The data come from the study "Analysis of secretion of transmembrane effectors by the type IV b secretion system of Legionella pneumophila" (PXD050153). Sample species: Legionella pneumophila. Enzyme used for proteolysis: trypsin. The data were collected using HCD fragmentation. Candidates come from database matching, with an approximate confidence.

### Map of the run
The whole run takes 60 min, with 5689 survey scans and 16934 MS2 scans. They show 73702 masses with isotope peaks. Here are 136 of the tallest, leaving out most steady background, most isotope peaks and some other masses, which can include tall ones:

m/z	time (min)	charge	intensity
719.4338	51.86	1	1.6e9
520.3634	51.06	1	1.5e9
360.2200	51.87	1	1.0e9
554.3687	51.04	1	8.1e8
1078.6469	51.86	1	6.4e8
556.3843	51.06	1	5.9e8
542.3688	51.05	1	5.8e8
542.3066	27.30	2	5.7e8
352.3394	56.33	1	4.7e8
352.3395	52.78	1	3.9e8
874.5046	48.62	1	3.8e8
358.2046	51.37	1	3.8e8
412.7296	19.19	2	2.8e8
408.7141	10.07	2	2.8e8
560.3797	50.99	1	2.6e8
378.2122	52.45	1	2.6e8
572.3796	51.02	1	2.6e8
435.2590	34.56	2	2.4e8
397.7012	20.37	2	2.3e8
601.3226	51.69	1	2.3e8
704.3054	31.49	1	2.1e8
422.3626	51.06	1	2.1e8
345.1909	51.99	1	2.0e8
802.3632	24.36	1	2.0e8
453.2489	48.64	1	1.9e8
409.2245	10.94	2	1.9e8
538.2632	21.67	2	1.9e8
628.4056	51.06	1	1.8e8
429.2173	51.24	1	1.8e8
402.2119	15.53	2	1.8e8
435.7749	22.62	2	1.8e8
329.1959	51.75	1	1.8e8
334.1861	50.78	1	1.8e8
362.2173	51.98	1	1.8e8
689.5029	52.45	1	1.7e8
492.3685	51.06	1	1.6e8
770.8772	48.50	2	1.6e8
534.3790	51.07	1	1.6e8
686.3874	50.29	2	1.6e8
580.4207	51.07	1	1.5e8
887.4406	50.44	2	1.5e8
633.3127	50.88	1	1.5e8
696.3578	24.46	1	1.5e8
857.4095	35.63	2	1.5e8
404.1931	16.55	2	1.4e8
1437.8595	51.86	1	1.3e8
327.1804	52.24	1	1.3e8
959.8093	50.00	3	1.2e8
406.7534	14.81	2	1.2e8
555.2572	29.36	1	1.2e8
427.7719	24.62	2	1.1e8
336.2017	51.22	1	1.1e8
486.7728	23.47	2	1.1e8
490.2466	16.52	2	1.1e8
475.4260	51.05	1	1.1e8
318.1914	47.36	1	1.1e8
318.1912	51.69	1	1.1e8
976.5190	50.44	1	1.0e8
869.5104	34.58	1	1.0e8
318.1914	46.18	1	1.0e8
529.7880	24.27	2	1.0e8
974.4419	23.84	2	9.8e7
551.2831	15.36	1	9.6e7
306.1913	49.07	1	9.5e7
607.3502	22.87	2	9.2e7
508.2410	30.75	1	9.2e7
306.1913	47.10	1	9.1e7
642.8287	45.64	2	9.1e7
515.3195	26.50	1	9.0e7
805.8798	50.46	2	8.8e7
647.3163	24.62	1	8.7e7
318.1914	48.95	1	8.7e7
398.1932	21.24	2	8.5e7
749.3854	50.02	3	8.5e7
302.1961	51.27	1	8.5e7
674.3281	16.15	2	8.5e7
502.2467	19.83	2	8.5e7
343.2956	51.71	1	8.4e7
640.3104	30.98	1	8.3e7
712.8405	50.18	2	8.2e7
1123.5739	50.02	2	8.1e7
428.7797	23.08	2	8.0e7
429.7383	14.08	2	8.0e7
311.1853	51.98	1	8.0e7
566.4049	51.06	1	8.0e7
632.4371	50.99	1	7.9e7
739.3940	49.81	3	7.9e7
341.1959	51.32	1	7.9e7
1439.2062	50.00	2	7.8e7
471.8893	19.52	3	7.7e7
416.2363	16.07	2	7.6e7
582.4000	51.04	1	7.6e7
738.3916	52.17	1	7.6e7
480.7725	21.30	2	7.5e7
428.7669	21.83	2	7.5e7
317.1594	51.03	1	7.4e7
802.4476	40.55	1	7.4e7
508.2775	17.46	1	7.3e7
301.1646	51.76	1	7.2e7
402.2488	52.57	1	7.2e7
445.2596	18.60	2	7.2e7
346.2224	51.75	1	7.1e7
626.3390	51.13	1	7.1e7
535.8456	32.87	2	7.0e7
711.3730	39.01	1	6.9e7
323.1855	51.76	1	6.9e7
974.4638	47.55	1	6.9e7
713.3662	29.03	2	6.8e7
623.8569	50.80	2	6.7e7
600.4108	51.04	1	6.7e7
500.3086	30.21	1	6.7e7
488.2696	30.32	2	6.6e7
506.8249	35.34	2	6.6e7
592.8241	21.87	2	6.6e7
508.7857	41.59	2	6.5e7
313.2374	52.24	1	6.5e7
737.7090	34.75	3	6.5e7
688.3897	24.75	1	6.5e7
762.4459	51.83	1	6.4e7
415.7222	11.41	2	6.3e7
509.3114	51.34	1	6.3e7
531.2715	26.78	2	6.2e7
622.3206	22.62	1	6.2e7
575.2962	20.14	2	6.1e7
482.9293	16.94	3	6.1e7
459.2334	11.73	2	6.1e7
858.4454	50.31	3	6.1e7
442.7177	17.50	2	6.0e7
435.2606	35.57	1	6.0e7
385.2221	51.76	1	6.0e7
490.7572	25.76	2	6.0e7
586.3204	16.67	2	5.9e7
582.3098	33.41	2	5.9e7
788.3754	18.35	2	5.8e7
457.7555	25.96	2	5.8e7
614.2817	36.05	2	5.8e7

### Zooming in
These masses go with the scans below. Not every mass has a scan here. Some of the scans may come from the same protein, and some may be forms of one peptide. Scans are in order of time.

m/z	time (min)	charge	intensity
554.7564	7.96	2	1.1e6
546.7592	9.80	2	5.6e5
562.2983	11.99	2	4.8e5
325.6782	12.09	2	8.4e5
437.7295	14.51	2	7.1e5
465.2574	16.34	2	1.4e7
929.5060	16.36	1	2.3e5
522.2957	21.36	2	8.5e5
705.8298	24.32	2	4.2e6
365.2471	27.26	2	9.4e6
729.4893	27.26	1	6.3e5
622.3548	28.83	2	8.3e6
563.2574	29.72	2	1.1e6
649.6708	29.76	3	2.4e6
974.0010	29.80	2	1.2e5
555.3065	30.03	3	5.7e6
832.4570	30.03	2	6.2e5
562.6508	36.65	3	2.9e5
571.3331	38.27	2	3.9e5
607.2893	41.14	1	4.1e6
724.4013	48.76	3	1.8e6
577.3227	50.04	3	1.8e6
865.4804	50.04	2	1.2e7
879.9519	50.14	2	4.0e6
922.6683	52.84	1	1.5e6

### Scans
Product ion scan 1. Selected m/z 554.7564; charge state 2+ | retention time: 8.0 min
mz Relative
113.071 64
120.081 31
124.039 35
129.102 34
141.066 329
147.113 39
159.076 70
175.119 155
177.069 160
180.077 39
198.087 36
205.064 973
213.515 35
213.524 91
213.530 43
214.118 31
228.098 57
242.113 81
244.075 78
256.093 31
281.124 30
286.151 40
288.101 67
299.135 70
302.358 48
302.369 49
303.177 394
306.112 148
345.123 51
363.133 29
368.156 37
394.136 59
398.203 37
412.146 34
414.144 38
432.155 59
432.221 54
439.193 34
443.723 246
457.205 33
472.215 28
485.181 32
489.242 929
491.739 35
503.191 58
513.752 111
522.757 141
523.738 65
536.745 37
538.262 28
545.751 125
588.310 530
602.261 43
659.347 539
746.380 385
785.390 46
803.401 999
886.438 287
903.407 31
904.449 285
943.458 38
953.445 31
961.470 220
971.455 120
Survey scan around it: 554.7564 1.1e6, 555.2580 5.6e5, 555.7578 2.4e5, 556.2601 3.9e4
Fragment ions:
141.066,b2-CH4SO
159.076,int. GT
175.119,y1
177.069,a2
205.064,b2
242.113,b3-CH4SO
286.151,y2-NH3
288.101,b3-H2O
299.135,b4-CH4SO
303.177,y2
306.112,b3
345.123,b4-H2O
363.133,b4
432.155,b5-H2O
432.221,y3
443.723,y9-H2O++
457.205,b6-CH4SO
472.215,y4-NH3
489.242,y4
503.191,b6-H2O
522.757,precursor-CH4SO++
545.751,precursor-H2O++
588.310,y5
602.261,b7-H2O
659.347,y6
746.380,y7
785.390,y8-H2O
803.401,y8
886.438,y9-H2O
904.449,y9
943.458,y10-H2O
961.470,y10
Peptide call: M[Oxidation]GTGSAVGEQR
Confidence: confident, 99%
Protein: Cell division protein FtsZ (ftsZ, Q5ZSB0)

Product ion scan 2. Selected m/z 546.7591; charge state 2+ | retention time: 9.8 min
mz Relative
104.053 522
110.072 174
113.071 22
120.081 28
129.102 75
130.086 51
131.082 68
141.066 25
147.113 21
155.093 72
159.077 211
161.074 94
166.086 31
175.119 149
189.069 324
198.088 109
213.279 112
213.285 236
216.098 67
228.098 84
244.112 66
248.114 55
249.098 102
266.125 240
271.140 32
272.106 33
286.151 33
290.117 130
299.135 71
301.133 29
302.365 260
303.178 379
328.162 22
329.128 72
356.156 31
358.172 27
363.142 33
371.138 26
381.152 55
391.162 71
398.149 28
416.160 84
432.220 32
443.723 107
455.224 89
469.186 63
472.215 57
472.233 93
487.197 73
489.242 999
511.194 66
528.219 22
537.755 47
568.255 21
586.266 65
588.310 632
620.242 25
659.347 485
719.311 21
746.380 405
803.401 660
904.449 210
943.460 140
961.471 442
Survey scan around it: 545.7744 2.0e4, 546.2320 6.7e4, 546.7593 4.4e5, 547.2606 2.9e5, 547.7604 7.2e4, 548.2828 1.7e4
Relative to scan 1, the neutral mass is about 15.99 Da lighter. Recurring here: scan 1's y3, y4, y5, y6, y7, y8, y9 and y10. Moved by the same mass: that scan's b2 to 189.069, b3 to 290.117.
Fragment ions:
104.053,immonium M
131.082,int. GT-CO
141.066,int. GT-H2O
159.077,int. GT
161.074,a2
175.119,y1
189.069,b2
198.088,int. GTG-H2O
216.098,int. GTG
272.106,b3-H2O
286.151,y2-NH3
290.117,b3
303.178,y2
329.128,b4-H2O
416.160,b5-H2O
432.220,y3
443.723,y9-H2O++
472.215,y4-NH3
472.233,y10-H2O++
487.197,b6-H2O
489.242,y4
537.755,precursor-H2O++
586.266,b7-H2O
588.310,y5
659.347,y6
746.380,y7
803.401,y8
904.449,y9
943.460,y10-H2O
961.471,y10
Peptide call: MGTGSAVGEQR
Confidence: confident, 99%
Protein: Cell division protein FtsZ (ftsZ, Q5ZSB0)

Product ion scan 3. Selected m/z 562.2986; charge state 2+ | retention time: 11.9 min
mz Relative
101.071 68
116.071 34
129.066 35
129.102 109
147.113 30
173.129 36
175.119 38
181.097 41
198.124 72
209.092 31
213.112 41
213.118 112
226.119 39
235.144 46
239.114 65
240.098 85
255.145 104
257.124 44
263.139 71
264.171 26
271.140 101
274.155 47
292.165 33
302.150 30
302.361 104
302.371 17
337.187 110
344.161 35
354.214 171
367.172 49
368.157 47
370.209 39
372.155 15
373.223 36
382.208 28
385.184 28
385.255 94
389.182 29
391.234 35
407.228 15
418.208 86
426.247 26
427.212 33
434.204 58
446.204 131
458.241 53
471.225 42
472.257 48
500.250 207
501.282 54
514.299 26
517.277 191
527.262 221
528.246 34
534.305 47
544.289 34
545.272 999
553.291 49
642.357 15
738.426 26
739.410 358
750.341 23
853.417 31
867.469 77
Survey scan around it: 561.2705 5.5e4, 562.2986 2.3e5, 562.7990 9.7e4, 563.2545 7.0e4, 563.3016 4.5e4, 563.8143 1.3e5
Fragment ions:
101.071,a1
175.119,y1
239.114,b2-H2O
240.098,b2-NH3
257.124,b2
367.172,b3-H2O
368.157,b3-NH3
370.209,y6++
385.184,b3
385.255,y3
514.299,y4
553.291,precursor-H2O++
642.357,y5
739.410,y6
867.469,y7
Peptide call: QQQPQQ[Deamidated]PLR
Confidence: probable, 90%
Competing matches: QQQPQ[Deamidated]QPLR - unlikely, 5%
Too few site-determining ions to place the modification firmly.
Protein: Cell division protein FtsZ (ftsZ, Q5ZSB0)

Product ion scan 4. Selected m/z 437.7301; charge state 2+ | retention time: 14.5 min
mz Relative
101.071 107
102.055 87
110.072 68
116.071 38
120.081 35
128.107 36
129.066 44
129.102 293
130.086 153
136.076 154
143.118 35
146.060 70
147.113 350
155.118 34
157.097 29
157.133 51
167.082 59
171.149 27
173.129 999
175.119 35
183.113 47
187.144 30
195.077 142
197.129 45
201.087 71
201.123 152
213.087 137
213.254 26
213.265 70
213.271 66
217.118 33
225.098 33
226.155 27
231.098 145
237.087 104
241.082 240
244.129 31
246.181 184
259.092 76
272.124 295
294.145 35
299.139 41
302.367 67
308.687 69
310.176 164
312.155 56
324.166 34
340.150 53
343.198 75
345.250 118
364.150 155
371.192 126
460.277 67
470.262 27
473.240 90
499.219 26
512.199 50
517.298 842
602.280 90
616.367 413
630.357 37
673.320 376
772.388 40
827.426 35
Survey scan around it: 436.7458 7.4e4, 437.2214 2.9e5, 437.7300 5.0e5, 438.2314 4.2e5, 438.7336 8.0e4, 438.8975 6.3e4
Fragment ions:
102.055,a1
129.102,y1-H2O
130.086,y1-NH3
147.113,y1
231.098,a2
241.082,b2-H2O
246.181,y2
259.092,b2
272.124,int. VGD
308.687,y6++
340.150,b3-H2O
345.250,y3
371.192,int. VGDV
460.277,y4
512.199,b5-H2O
517.298,y5
616.367,y6
Peptide call: EEVGDVVK
Confidence: confident, 99%
Protein: Cell division protein FtsZ (ftsZ, Q5ZSB0)

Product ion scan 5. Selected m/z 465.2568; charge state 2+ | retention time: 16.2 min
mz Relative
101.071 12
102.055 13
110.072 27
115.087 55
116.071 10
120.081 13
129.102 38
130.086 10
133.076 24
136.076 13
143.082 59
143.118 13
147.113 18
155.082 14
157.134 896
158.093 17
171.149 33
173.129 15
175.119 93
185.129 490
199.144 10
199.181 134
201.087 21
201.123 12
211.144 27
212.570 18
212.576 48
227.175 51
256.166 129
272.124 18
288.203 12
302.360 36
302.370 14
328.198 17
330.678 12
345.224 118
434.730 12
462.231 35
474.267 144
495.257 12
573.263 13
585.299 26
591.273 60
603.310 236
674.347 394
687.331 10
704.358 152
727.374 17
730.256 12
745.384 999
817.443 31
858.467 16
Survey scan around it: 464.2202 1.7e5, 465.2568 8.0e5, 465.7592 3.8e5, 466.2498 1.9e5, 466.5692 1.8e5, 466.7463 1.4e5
Fragment ions:
102.055,immonium E
115.087,int. AA-CO
143.082,int. AA
157.134,a2
158.093,y1-NH3
175.119,y1
185.129,b2
201.087,int. AE
256.166,b3
272.124,int. AAE
288.203,y2
328.198,y3-NH3
345.224,y3
474.267,y4
603.310,y5
674.347,y6
727.374,y7-H2O
745.384,y7
858.467,y8
Peptide call: ALAAEEGIR
Confidence: confident, 99%
Protein: Cell division protein FtsZ (ftsZ, Q5ZSB0)

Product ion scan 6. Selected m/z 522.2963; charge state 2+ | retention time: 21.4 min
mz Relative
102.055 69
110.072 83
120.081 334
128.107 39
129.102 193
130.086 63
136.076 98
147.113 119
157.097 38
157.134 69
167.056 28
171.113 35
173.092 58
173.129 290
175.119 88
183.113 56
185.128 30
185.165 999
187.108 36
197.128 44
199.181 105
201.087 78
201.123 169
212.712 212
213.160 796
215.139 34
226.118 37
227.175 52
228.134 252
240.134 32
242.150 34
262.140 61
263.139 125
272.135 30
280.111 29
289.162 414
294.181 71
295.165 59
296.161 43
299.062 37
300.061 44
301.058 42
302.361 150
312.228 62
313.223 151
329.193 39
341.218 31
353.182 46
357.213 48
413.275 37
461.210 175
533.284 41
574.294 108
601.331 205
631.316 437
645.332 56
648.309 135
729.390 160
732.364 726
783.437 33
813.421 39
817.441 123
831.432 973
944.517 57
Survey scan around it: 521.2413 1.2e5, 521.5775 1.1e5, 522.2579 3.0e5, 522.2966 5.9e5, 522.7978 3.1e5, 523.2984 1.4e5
Fragment ions:
171.113,int. GL
173.129,int. VT-CO
175.119,y1
183.113,int. VT-H2O
185.165,a2
201.123,int. VT
213.160,b2
228.134,int. GLG
272.135,y2-NH3
289.162,y2
312.228,b3
413.275,b4
461.210,y4
574.294,y5
631.316,y6
732.364,y7
813.421,y8-H2O
831.432,y8
944.517,y9
Peptide call: VIVTGLGDNR
Confidence: confident, 99%
Protein: Cell division protein FtsZ (ftsZ, Q5ZSB0)

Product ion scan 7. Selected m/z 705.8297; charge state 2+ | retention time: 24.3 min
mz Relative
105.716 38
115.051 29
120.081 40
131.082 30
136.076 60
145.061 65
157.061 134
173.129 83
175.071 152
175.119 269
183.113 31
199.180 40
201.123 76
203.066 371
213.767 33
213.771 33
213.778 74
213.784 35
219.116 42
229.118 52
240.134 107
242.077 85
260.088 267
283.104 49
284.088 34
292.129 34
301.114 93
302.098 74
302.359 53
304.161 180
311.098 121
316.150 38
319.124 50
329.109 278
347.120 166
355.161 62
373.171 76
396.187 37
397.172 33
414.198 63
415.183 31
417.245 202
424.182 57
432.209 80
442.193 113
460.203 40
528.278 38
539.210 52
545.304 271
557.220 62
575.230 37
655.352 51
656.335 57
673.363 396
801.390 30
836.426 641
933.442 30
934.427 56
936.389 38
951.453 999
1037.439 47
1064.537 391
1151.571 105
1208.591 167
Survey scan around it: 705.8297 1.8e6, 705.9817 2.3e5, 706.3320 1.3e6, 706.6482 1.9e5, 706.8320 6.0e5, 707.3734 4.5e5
Fragment ions:
136.076,immonium Y
145.061,int. GS
173.129,int. SL-CO
175.071,a2
175.119,y1
183.113,int. SL-H2O
201.123,int. SL
203.066,b2
229.118,int. LD
242.077,b3-H2O
260.088,b3
292.129,int. YQ
304.161,y2
316.150,int. SLD
319.124,a4
329.109,b4-H2O
347.120,b4
373.171,int. DGSL
417.245,y3
432.209,a5
442.193,b5-H2O
460.203,b5
528.278,y4-NH3
545.304,y4
557.220,b6-H2O
575.230,b6
655.352,y5-H2O
656.335,y5-NH3
673.363,y5
836.426,y6
933.442,y7-H2O
934.427,y7-NH3
951.453,y7
1064.537,y8
1151.571,y9
1208.591,y10
Peptide call: SDGSLDYQQLER
Confidence: confident, 99%
Protein: Cell division protein FtsZ (ftsZ, Q5ZSB0)

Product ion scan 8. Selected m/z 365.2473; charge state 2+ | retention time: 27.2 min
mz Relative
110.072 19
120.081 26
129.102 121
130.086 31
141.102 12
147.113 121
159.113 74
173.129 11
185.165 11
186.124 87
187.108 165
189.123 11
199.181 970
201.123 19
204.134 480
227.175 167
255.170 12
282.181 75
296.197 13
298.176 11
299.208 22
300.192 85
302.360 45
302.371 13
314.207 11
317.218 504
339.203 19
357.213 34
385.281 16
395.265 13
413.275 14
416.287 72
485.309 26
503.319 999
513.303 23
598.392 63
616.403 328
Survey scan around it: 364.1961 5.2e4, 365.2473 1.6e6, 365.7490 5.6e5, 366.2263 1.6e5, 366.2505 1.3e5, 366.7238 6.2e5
Fragment ions:
129.102,y1-H2O
130.086,y1-NH3
147.113,y1
173.129,int. LS-CO
186.124,y2-H2O
187.108,y2-NH3
199.181,a2
201.123,int. LS
204.134,y2
227.175,b2
296.197,b3-H2O
299.208,y3-H2O
300.192,y3-NH3
314.207,b3
317.218,y3
357.213,int. SVLG
385.281,a4
395.265,b4-H2O
413.275,b4
416.287,y4
485.309,y5-H2O
503.319,y5
598.392,y6-H2O
616.403,y6
Peptide call: LLSVLGK
Confidence: confident, 99%
Protein: Cell division protein FtsZ (ftsZ, Q5ZSB0)

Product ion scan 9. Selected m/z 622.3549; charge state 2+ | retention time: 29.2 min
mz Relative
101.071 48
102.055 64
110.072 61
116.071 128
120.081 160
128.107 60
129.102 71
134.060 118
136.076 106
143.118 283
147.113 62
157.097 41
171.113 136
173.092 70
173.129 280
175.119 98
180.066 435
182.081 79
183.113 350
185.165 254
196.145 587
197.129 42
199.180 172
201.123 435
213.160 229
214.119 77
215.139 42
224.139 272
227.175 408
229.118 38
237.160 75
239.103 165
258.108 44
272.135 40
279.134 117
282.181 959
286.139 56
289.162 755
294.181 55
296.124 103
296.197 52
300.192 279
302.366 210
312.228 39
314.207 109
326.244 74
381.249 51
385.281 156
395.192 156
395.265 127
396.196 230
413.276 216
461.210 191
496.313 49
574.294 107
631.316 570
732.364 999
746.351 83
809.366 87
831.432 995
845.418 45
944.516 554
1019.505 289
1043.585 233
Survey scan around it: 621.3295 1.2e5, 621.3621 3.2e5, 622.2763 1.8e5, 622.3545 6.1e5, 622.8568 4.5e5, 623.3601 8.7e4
Against scan 6, this peptide measures about 200.12 Da heavier. Recurring here: that scan's y1, y2, y4, y5, y6, y7, y8 and y9. Moved by the same mass: that scan's b2 to 413.276 (b4 here).
Fragment ions:
143.118,int. GL-CO
171.113,int. GL
173.129,a2
175.119,y1
183.113,b2-H2O
185.165,int. VI-CO
201.123,b2
213.160,int. VI
272.135,y2-NH3
282.181,b3-H2O
286.139,int. LGD
289.162,y2
296.197,int. TVI-H2O
300.192,b3
312.228,int. VIV
314.207,int. TVI
385.281,a4
395.265,b4-H2O
413.276,b4
461.210,y4
574.294,y5
631.316,y6
732.364,y7
831.432,y8
944.516,y9
1043.585,y10
Peptide call: VTVIVTGLGDNR
Confidence: confident, 99%
Protein: Cell division protein FtsZ (ftsZ, Q5ZSB0)

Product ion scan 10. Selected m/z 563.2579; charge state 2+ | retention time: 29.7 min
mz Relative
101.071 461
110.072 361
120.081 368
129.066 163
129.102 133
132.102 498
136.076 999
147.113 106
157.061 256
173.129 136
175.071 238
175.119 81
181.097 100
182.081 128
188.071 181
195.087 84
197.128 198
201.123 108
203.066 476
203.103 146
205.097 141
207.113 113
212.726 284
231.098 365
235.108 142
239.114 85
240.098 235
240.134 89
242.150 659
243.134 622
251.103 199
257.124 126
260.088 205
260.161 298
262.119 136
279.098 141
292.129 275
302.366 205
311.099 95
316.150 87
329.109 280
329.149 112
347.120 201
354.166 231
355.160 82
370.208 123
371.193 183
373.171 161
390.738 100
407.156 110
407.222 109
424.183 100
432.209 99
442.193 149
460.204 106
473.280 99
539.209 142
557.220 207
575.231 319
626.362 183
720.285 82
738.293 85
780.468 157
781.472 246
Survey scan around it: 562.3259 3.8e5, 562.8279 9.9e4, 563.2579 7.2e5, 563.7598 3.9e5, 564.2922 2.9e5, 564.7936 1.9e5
Relative to scan 7, the neutral mass is about 285.14 Da lighter. Recurring here: that scan's b2, b3, b4, b5 and b6. Moved by the same mass: scan 7's y3 to 132.102 (y1 here), y4 to 260.161 (y2 here).
Fragment ions:
101.071,immonium Q
132.102,y1
136.076,immonium Y
175.071,a2
203.066,b2
242.150,y2-H2O
243.134,y2-NH3
260.088,b3
260.161,y2
316.150,int. SLD
329.109,b4-H2O
347.120,b4
370.208,y3-H2O
371.193,y3-NH3
373.171,int. DGSL
407.156,int. DYQ
432.209,a5
442.193,b5-H2O
460.204,b5
557.220,b6-H2O
575.231,b6
720.285,b7-H2O
738.293,b7
Peptide call: SDGSLDYQQL
Confidence: confident, 99%
Protein: Cell division protein FtsZ (ftsZ, Q5ZSB0)

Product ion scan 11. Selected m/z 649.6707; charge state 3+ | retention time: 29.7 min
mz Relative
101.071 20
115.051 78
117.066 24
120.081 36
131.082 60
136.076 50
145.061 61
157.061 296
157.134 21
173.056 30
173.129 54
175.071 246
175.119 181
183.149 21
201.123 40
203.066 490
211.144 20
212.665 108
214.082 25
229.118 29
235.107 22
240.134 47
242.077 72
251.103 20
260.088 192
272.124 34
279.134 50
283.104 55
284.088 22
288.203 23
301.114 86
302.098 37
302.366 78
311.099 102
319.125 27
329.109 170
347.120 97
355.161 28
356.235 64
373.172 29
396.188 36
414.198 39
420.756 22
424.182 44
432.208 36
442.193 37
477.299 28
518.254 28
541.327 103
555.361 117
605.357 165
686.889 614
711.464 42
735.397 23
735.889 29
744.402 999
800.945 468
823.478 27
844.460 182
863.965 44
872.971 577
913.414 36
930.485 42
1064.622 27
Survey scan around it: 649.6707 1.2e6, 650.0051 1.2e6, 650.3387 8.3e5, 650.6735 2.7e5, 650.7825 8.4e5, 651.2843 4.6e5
Compared with scan 7, the neutral mass is about 536.35 Da heavier. Shared peaks include scan 7's b2, b3, b4 and y1.
Fragment ions:
101.071,immonium Q
117.066,int. GS-CO
136.076,immonium Y
145.061,int. GS
173.056,int. DG
173.129,int. SL-CO
175.071,a2
175.119,y1
201.123,int. SL
203.066,b2
229.118,int. LD
242.077,b3-H2O
260.088,b3
288.203,y2
319.125,a4
329.109,b4-H2O
347.120,b4
356.235,y6++
373.172,int. DGSL
420.756,y7++
442.193,b5-H2O
477.299,y8++
541.327,y9++
555.361,y5
605.357,y10++
686.889,y11++
711.464,y6
735.397,y12-H2O++
735.889,y12-NH3++
744.402,y12++
800.945,y13++
823.478,y7-NH3
844.460,y14++
863.965,y15-H2O++
872.971,y15++
930.485,y16++
1064.622,y9-NH3
Peptide call: SDGSLDYQQLERPAVIR
Confidence: confident, 99%
Protein: Cell division protein FtsZ (ftsZ, Q5ZSB0)

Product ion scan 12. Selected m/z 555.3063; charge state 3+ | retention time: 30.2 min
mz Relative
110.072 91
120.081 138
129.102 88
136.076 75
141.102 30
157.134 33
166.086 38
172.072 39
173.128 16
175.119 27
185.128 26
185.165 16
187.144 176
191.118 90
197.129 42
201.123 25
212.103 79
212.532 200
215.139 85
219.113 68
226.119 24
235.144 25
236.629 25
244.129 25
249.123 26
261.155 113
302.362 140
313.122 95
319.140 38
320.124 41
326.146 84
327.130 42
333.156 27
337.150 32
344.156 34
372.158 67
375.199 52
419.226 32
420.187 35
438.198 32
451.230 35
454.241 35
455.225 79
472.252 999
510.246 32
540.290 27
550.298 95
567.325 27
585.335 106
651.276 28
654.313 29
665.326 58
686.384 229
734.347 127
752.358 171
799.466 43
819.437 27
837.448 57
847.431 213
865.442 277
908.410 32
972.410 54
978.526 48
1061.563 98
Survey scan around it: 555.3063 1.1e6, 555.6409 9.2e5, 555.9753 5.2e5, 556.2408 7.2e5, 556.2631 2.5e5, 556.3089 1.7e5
Fragment ions:
110.072,immonium H
129.102,y1-H2O
157.134,a2
173.128,int. SL-CO
185.128,b2
187.144,int. IT-CO
197.129,int. IT-H2O
201.123,int. SL
212.103,int. PN
215.139,int. IT
226.119,b4++
236.629,y4++
244.129,y2-NH3
261.155,y2
326.146,int. PNN
375.199,y3
451.230,b4
454.241,y4-H2O
455.225,y4-NH3
472.252,y4
540.290,b10++
550.298,b5
585.335,y5
665.326,b6
686.384,y6
734.347,b7-H2O
752.358,b7
799.466,y7
837.448,a8
847.431,b8-H2O
865.442,b8
978.526,b9
1061.563,b10-H2O
Peptide call: LAEHVDSLITIPNNK
Confidence: confident, 99%
Protein: Cell division protein FtsZ (ftsZ, Q5ZSB0)

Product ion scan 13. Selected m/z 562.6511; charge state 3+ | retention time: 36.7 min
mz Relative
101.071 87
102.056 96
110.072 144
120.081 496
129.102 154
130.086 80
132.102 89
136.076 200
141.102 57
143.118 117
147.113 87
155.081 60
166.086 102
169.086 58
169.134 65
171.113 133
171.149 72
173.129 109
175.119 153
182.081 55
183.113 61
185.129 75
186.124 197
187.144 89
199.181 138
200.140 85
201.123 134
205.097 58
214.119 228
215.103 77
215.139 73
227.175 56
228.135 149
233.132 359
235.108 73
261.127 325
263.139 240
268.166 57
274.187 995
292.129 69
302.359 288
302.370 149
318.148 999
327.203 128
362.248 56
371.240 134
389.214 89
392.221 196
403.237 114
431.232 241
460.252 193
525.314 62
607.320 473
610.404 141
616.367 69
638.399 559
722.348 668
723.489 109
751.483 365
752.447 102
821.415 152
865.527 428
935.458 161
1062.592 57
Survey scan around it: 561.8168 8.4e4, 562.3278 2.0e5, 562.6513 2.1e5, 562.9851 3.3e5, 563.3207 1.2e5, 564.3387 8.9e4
Fragment ions:
120.081,immonium F
143.118,int. GL-CO
155.081,int. PG
171.113,int. GL
175.119,y1
186.124,b3++
187.144,a2
199.181,int. LI-CO
200.140,int. IN-CO
214.119,int. NV
215.103,int. VD
215.139,b2
227.175,int. LI
228.135,int. IN
268.166,int. PGL
274.187,y2
327.203,int. INV
371.240,b3
389.214,y3
460.252,y4
525.314,b5
607.320,y5
610.404,a6
638.399,b6
722.348,y6
723.489,a7
751.483,b7
821.415,y7
865.527,b8
935.458,y8
1062.592,b10-NH3
Peptide call: ITRPGLINVDFADVR
Confidence: confident, 99%
Protein: Cell division protein FtsZ (ftsZ, Q5ZSB0)

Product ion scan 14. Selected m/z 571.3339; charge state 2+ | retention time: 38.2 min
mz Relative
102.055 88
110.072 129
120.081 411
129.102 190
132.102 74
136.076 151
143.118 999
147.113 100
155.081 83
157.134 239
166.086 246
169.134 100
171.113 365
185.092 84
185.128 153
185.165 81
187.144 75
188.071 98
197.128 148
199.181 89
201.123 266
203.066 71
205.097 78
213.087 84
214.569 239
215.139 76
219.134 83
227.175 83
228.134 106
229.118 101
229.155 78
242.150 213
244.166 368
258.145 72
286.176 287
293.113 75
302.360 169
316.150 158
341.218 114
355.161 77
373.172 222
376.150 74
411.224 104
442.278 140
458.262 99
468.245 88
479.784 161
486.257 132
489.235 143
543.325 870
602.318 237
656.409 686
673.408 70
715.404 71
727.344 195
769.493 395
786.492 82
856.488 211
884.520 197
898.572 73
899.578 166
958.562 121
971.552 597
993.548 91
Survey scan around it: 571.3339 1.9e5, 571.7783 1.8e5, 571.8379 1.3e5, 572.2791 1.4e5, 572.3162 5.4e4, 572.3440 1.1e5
Fragment ions:
132.102,y1
143.118,a2
155.081,int. PG
171.113,b2
187.144,int. IT-CO
197.128,int. IT-H2O
199.181,int. LI-CO
201.123,int. IS
203.066,int. SD
215.139,int. IT
227.175,int. LI
229.118,int. DL
258.145,b3
286.176,y3
316.150,int. ISD
355.161,b4-H2O
373.172,b4
442.278,y4
458.262,a5
468.245,b5-H2O
486.257,b5
543.325,y5
656.409,y6
769.493,y7
856.488,b8
884.520,y8
971.552,y9
Peptide call: GISDLITRPGL
Confidence: confident, 99%
Protein: Cell division protein FtsZ (ftsZ, Q5ZSB0)

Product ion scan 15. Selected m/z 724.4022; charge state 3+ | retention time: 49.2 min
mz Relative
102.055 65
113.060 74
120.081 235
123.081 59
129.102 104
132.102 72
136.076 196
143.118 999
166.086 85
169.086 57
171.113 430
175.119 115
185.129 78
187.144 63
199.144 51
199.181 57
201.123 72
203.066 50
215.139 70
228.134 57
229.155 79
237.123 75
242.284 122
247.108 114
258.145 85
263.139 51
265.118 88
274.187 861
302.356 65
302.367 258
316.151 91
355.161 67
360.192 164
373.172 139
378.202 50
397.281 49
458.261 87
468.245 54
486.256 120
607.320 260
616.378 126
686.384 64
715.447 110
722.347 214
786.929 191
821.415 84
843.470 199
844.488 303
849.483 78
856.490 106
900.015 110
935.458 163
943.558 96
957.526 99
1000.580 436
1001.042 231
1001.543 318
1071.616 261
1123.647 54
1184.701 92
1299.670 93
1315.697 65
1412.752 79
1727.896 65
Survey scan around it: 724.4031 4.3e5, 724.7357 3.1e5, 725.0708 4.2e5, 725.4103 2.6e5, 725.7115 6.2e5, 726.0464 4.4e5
Relative to scan 13, this peptide measures about 485.25 Da heavier. Recurring here: that scan's y1, y2, y5, y6, y7 and y8. Shifted by that mass: that scan's b3 to 856.490 (b8 here), b6 to 1123.647 (b11 here).
Fragment ions:
120.081,immonium F
143.118,a2
171.113,b2
175.119,y1
187.144,int. IT-CO
201.123,int. IS
203.066,int. SD
215.139,int. IT
228.134,int. IN
258.145,b3
274.187,y2
316.151,int. ISD
355.161,b4-H2O
373.172,b4
458.261,a5
468.245,b5-H2O
486.256,b5
607.320,y5
722.347,y6
786.929,y14++
821.415,y7
843.470,y15++
856.490,b8
900.015,y16++
935.458,y8
957.526,y17++
1001.042,y18++
1001.543,y18++ isotope
1123.647,b11
1315.697,y12
Peptide call: GISDLITRPGLINVDFADVR
Confidence: confident, 99%
Protein: Cell division protein FtsZ (ftsZ, Q5ZSB0)

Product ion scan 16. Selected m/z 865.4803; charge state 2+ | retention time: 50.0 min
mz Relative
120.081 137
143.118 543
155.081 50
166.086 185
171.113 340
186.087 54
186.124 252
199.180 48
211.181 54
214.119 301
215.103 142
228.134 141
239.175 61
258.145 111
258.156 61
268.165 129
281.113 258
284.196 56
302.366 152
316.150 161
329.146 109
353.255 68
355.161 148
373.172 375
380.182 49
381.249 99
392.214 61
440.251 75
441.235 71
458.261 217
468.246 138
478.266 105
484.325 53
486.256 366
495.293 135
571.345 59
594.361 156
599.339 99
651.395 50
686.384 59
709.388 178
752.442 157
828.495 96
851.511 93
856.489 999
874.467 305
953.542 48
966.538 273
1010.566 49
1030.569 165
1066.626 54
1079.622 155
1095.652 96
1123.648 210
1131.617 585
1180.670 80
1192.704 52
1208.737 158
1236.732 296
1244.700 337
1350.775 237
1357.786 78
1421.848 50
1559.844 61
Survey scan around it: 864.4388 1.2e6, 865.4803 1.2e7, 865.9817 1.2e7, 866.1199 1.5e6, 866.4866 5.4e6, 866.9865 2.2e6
Relative to scan 15, the neutral mass is about 441.24 Da lighter. Shared peaks include that scan's b2, b3, b4, b5, b8 and b11. Shifted by that mass: scan 15's y5 to 166.086 (y1 here), y6 to 281.113 (y2 here), y7 to 380.182 (y3 here), y12 to 874.467 (y8 here).
Fragment ions:
120.081,immonium F
143.118,a2
155.081,int. PG
166.086,y1
171.113,b2
186.124,int. NV-CO
214.119,int. NV
215.103,int. VD
228.134,int. IN
258.145,b3
258.156,int. TR
268.165,int. PGL
281.113,y2
284.196,int. GLI
316.150,int. ISD
329.146,int. NVD
355.161,b4-H2O
373.172,b4
380.182,y3
381.249,int. PGLI
458.261,a5
468.246,b5-H2O
484.325,int. LITR
486.256,b5
495.293,int. PGLIN
571.345,a6
594.361,int. PGLINV
599.339,b6
828.495,a8
856.489,b8
874.467,y8
953.542,b9
1010.566,b10
1030.569,y9
1095.652,a11
1123.648,b11
1131.617,y10
1208.737,a12
1236.732,b12
1244.700,y11
1350.775,b13
1357.786,y12
1559.844,y14
Peptide call: GISDLITRPGLINVDF
Confidence: confident, 99%
Protein: Cell division protein FtsZ (ftsZ, Q5ZSB0)

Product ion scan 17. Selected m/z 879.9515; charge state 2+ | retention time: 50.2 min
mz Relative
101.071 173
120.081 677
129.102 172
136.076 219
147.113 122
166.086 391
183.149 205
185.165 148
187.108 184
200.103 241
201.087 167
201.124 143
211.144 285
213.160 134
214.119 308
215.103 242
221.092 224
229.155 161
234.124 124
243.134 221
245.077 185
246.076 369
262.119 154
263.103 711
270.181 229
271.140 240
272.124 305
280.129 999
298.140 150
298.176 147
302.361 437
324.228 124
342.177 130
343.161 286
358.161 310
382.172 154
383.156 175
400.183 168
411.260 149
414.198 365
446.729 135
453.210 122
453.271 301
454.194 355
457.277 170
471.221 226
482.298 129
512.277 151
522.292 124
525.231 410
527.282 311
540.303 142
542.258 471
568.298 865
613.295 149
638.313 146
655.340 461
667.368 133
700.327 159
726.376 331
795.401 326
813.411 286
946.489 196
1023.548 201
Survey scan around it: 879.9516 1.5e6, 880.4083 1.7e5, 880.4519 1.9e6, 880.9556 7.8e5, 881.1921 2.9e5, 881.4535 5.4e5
Fragment ions:
101.071,a1
120.081,immonium F
166.086,y1
183.149,int. PL-CO
187.108,int. DV-CO
200.103,b2
201.087,int. AE
211.144,int. PL
214.119,int. VN
215.103,int. DV
243.134,int. LE
245.077,int. ED
262.119,y2-H2O
263.103,y2-NH3
271.140,b3
272.124,int. AAE
280.129,y2
298.176,int. SPL
324.228,int. PLL
343.161,int. AAEA
358.161,int. LED
382.172,b4-H2O
383.156,b4-NH3
400.183,b4
411.260,int. SPLL
453.210,b5-H2O
453.271,int. PLLE
454.194,b5-NH3
471.221,b5
525.231,b6-NH3
542.258,b6
568.298,int. PLLED
638.313,b7-NH3
655.340,b7
667.368,int. PLLEDV
726.376,b8
795.401,b9-H2O
813.411,b9
946.489,y8
1023.548,b11
Peptide call: QAAEAAIASPLLEDVNF
Confidence: confident, 99%
Protein: Cell division protein FtsZ (ftsZ, Q5ZSB0)

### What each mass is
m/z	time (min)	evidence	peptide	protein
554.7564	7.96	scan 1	M[Oxidation]GTGSAVGEQR	ftsZ
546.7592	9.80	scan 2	MGTGSAVGEQR	ftsZ
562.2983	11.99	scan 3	QQQPQQ[Deamidated]PLR (site uncertain)	ftsZ
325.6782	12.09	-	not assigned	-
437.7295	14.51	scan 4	EEVGDVVK	ftsZ
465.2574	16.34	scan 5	ALAAEEGIR	ftsZ
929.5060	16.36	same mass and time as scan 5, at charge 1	ALAAEEGIR	ftsZ
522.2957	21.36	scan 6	VIVTGLGDNR	ftsZ
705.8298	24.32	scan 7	SDGSLDYQQLER	ftsZ
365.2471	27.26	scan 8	LLSVLGK	ftsZ
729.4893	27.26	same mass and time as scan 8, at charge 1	LLSVLGK	ftsZ
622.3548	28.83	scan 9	VTVIVTGLGDNR	ftsZ
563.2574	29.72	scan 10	SDGSLDYQQL	ftsZ
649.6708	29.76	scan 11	SDGSLDYQQLERPAVIR	ftsZ
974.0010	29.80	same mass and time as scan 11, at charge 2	SDGSLDYQQLERPAVIR	ftsZ
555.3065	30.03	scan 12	LAEHVDSLITIPNNK	ftsZ
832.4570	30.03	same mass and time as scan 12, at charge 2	LAEHVDSLITIPNNK	ftsZ
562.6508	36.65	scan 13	ITRPGLINVDFADVR	ftsZ
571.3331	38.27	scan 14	GISDLITRPGL	ftsZ
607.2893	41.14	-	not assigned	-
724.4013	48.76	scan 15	GISDLITRPGLINVDFADVR	ftsZ
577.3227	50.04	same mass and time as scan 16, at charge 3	GISDLITRPGLINVDF	ftsZ
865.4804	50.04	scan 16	GISDLITRPGLINVDF	ftsZ
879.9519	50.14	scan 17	QAAEAAIASPLLEDVNF	ftsZ
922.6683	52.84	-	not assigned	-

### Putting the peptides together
- Scans 1, 2, 3, 4, 5, 6, 7, 8, 9, 10, 11, 12, 13, 14, 15, 16 and 17: 16 peptides of Cell division protein FtsZ (ftsZ, Q5ZSB0). These scans cover residues 146-154, 156-177, 198-217, 228-238, 241-257, 279-286, 311-322, 325-333 and 342-358 of its 398 residues.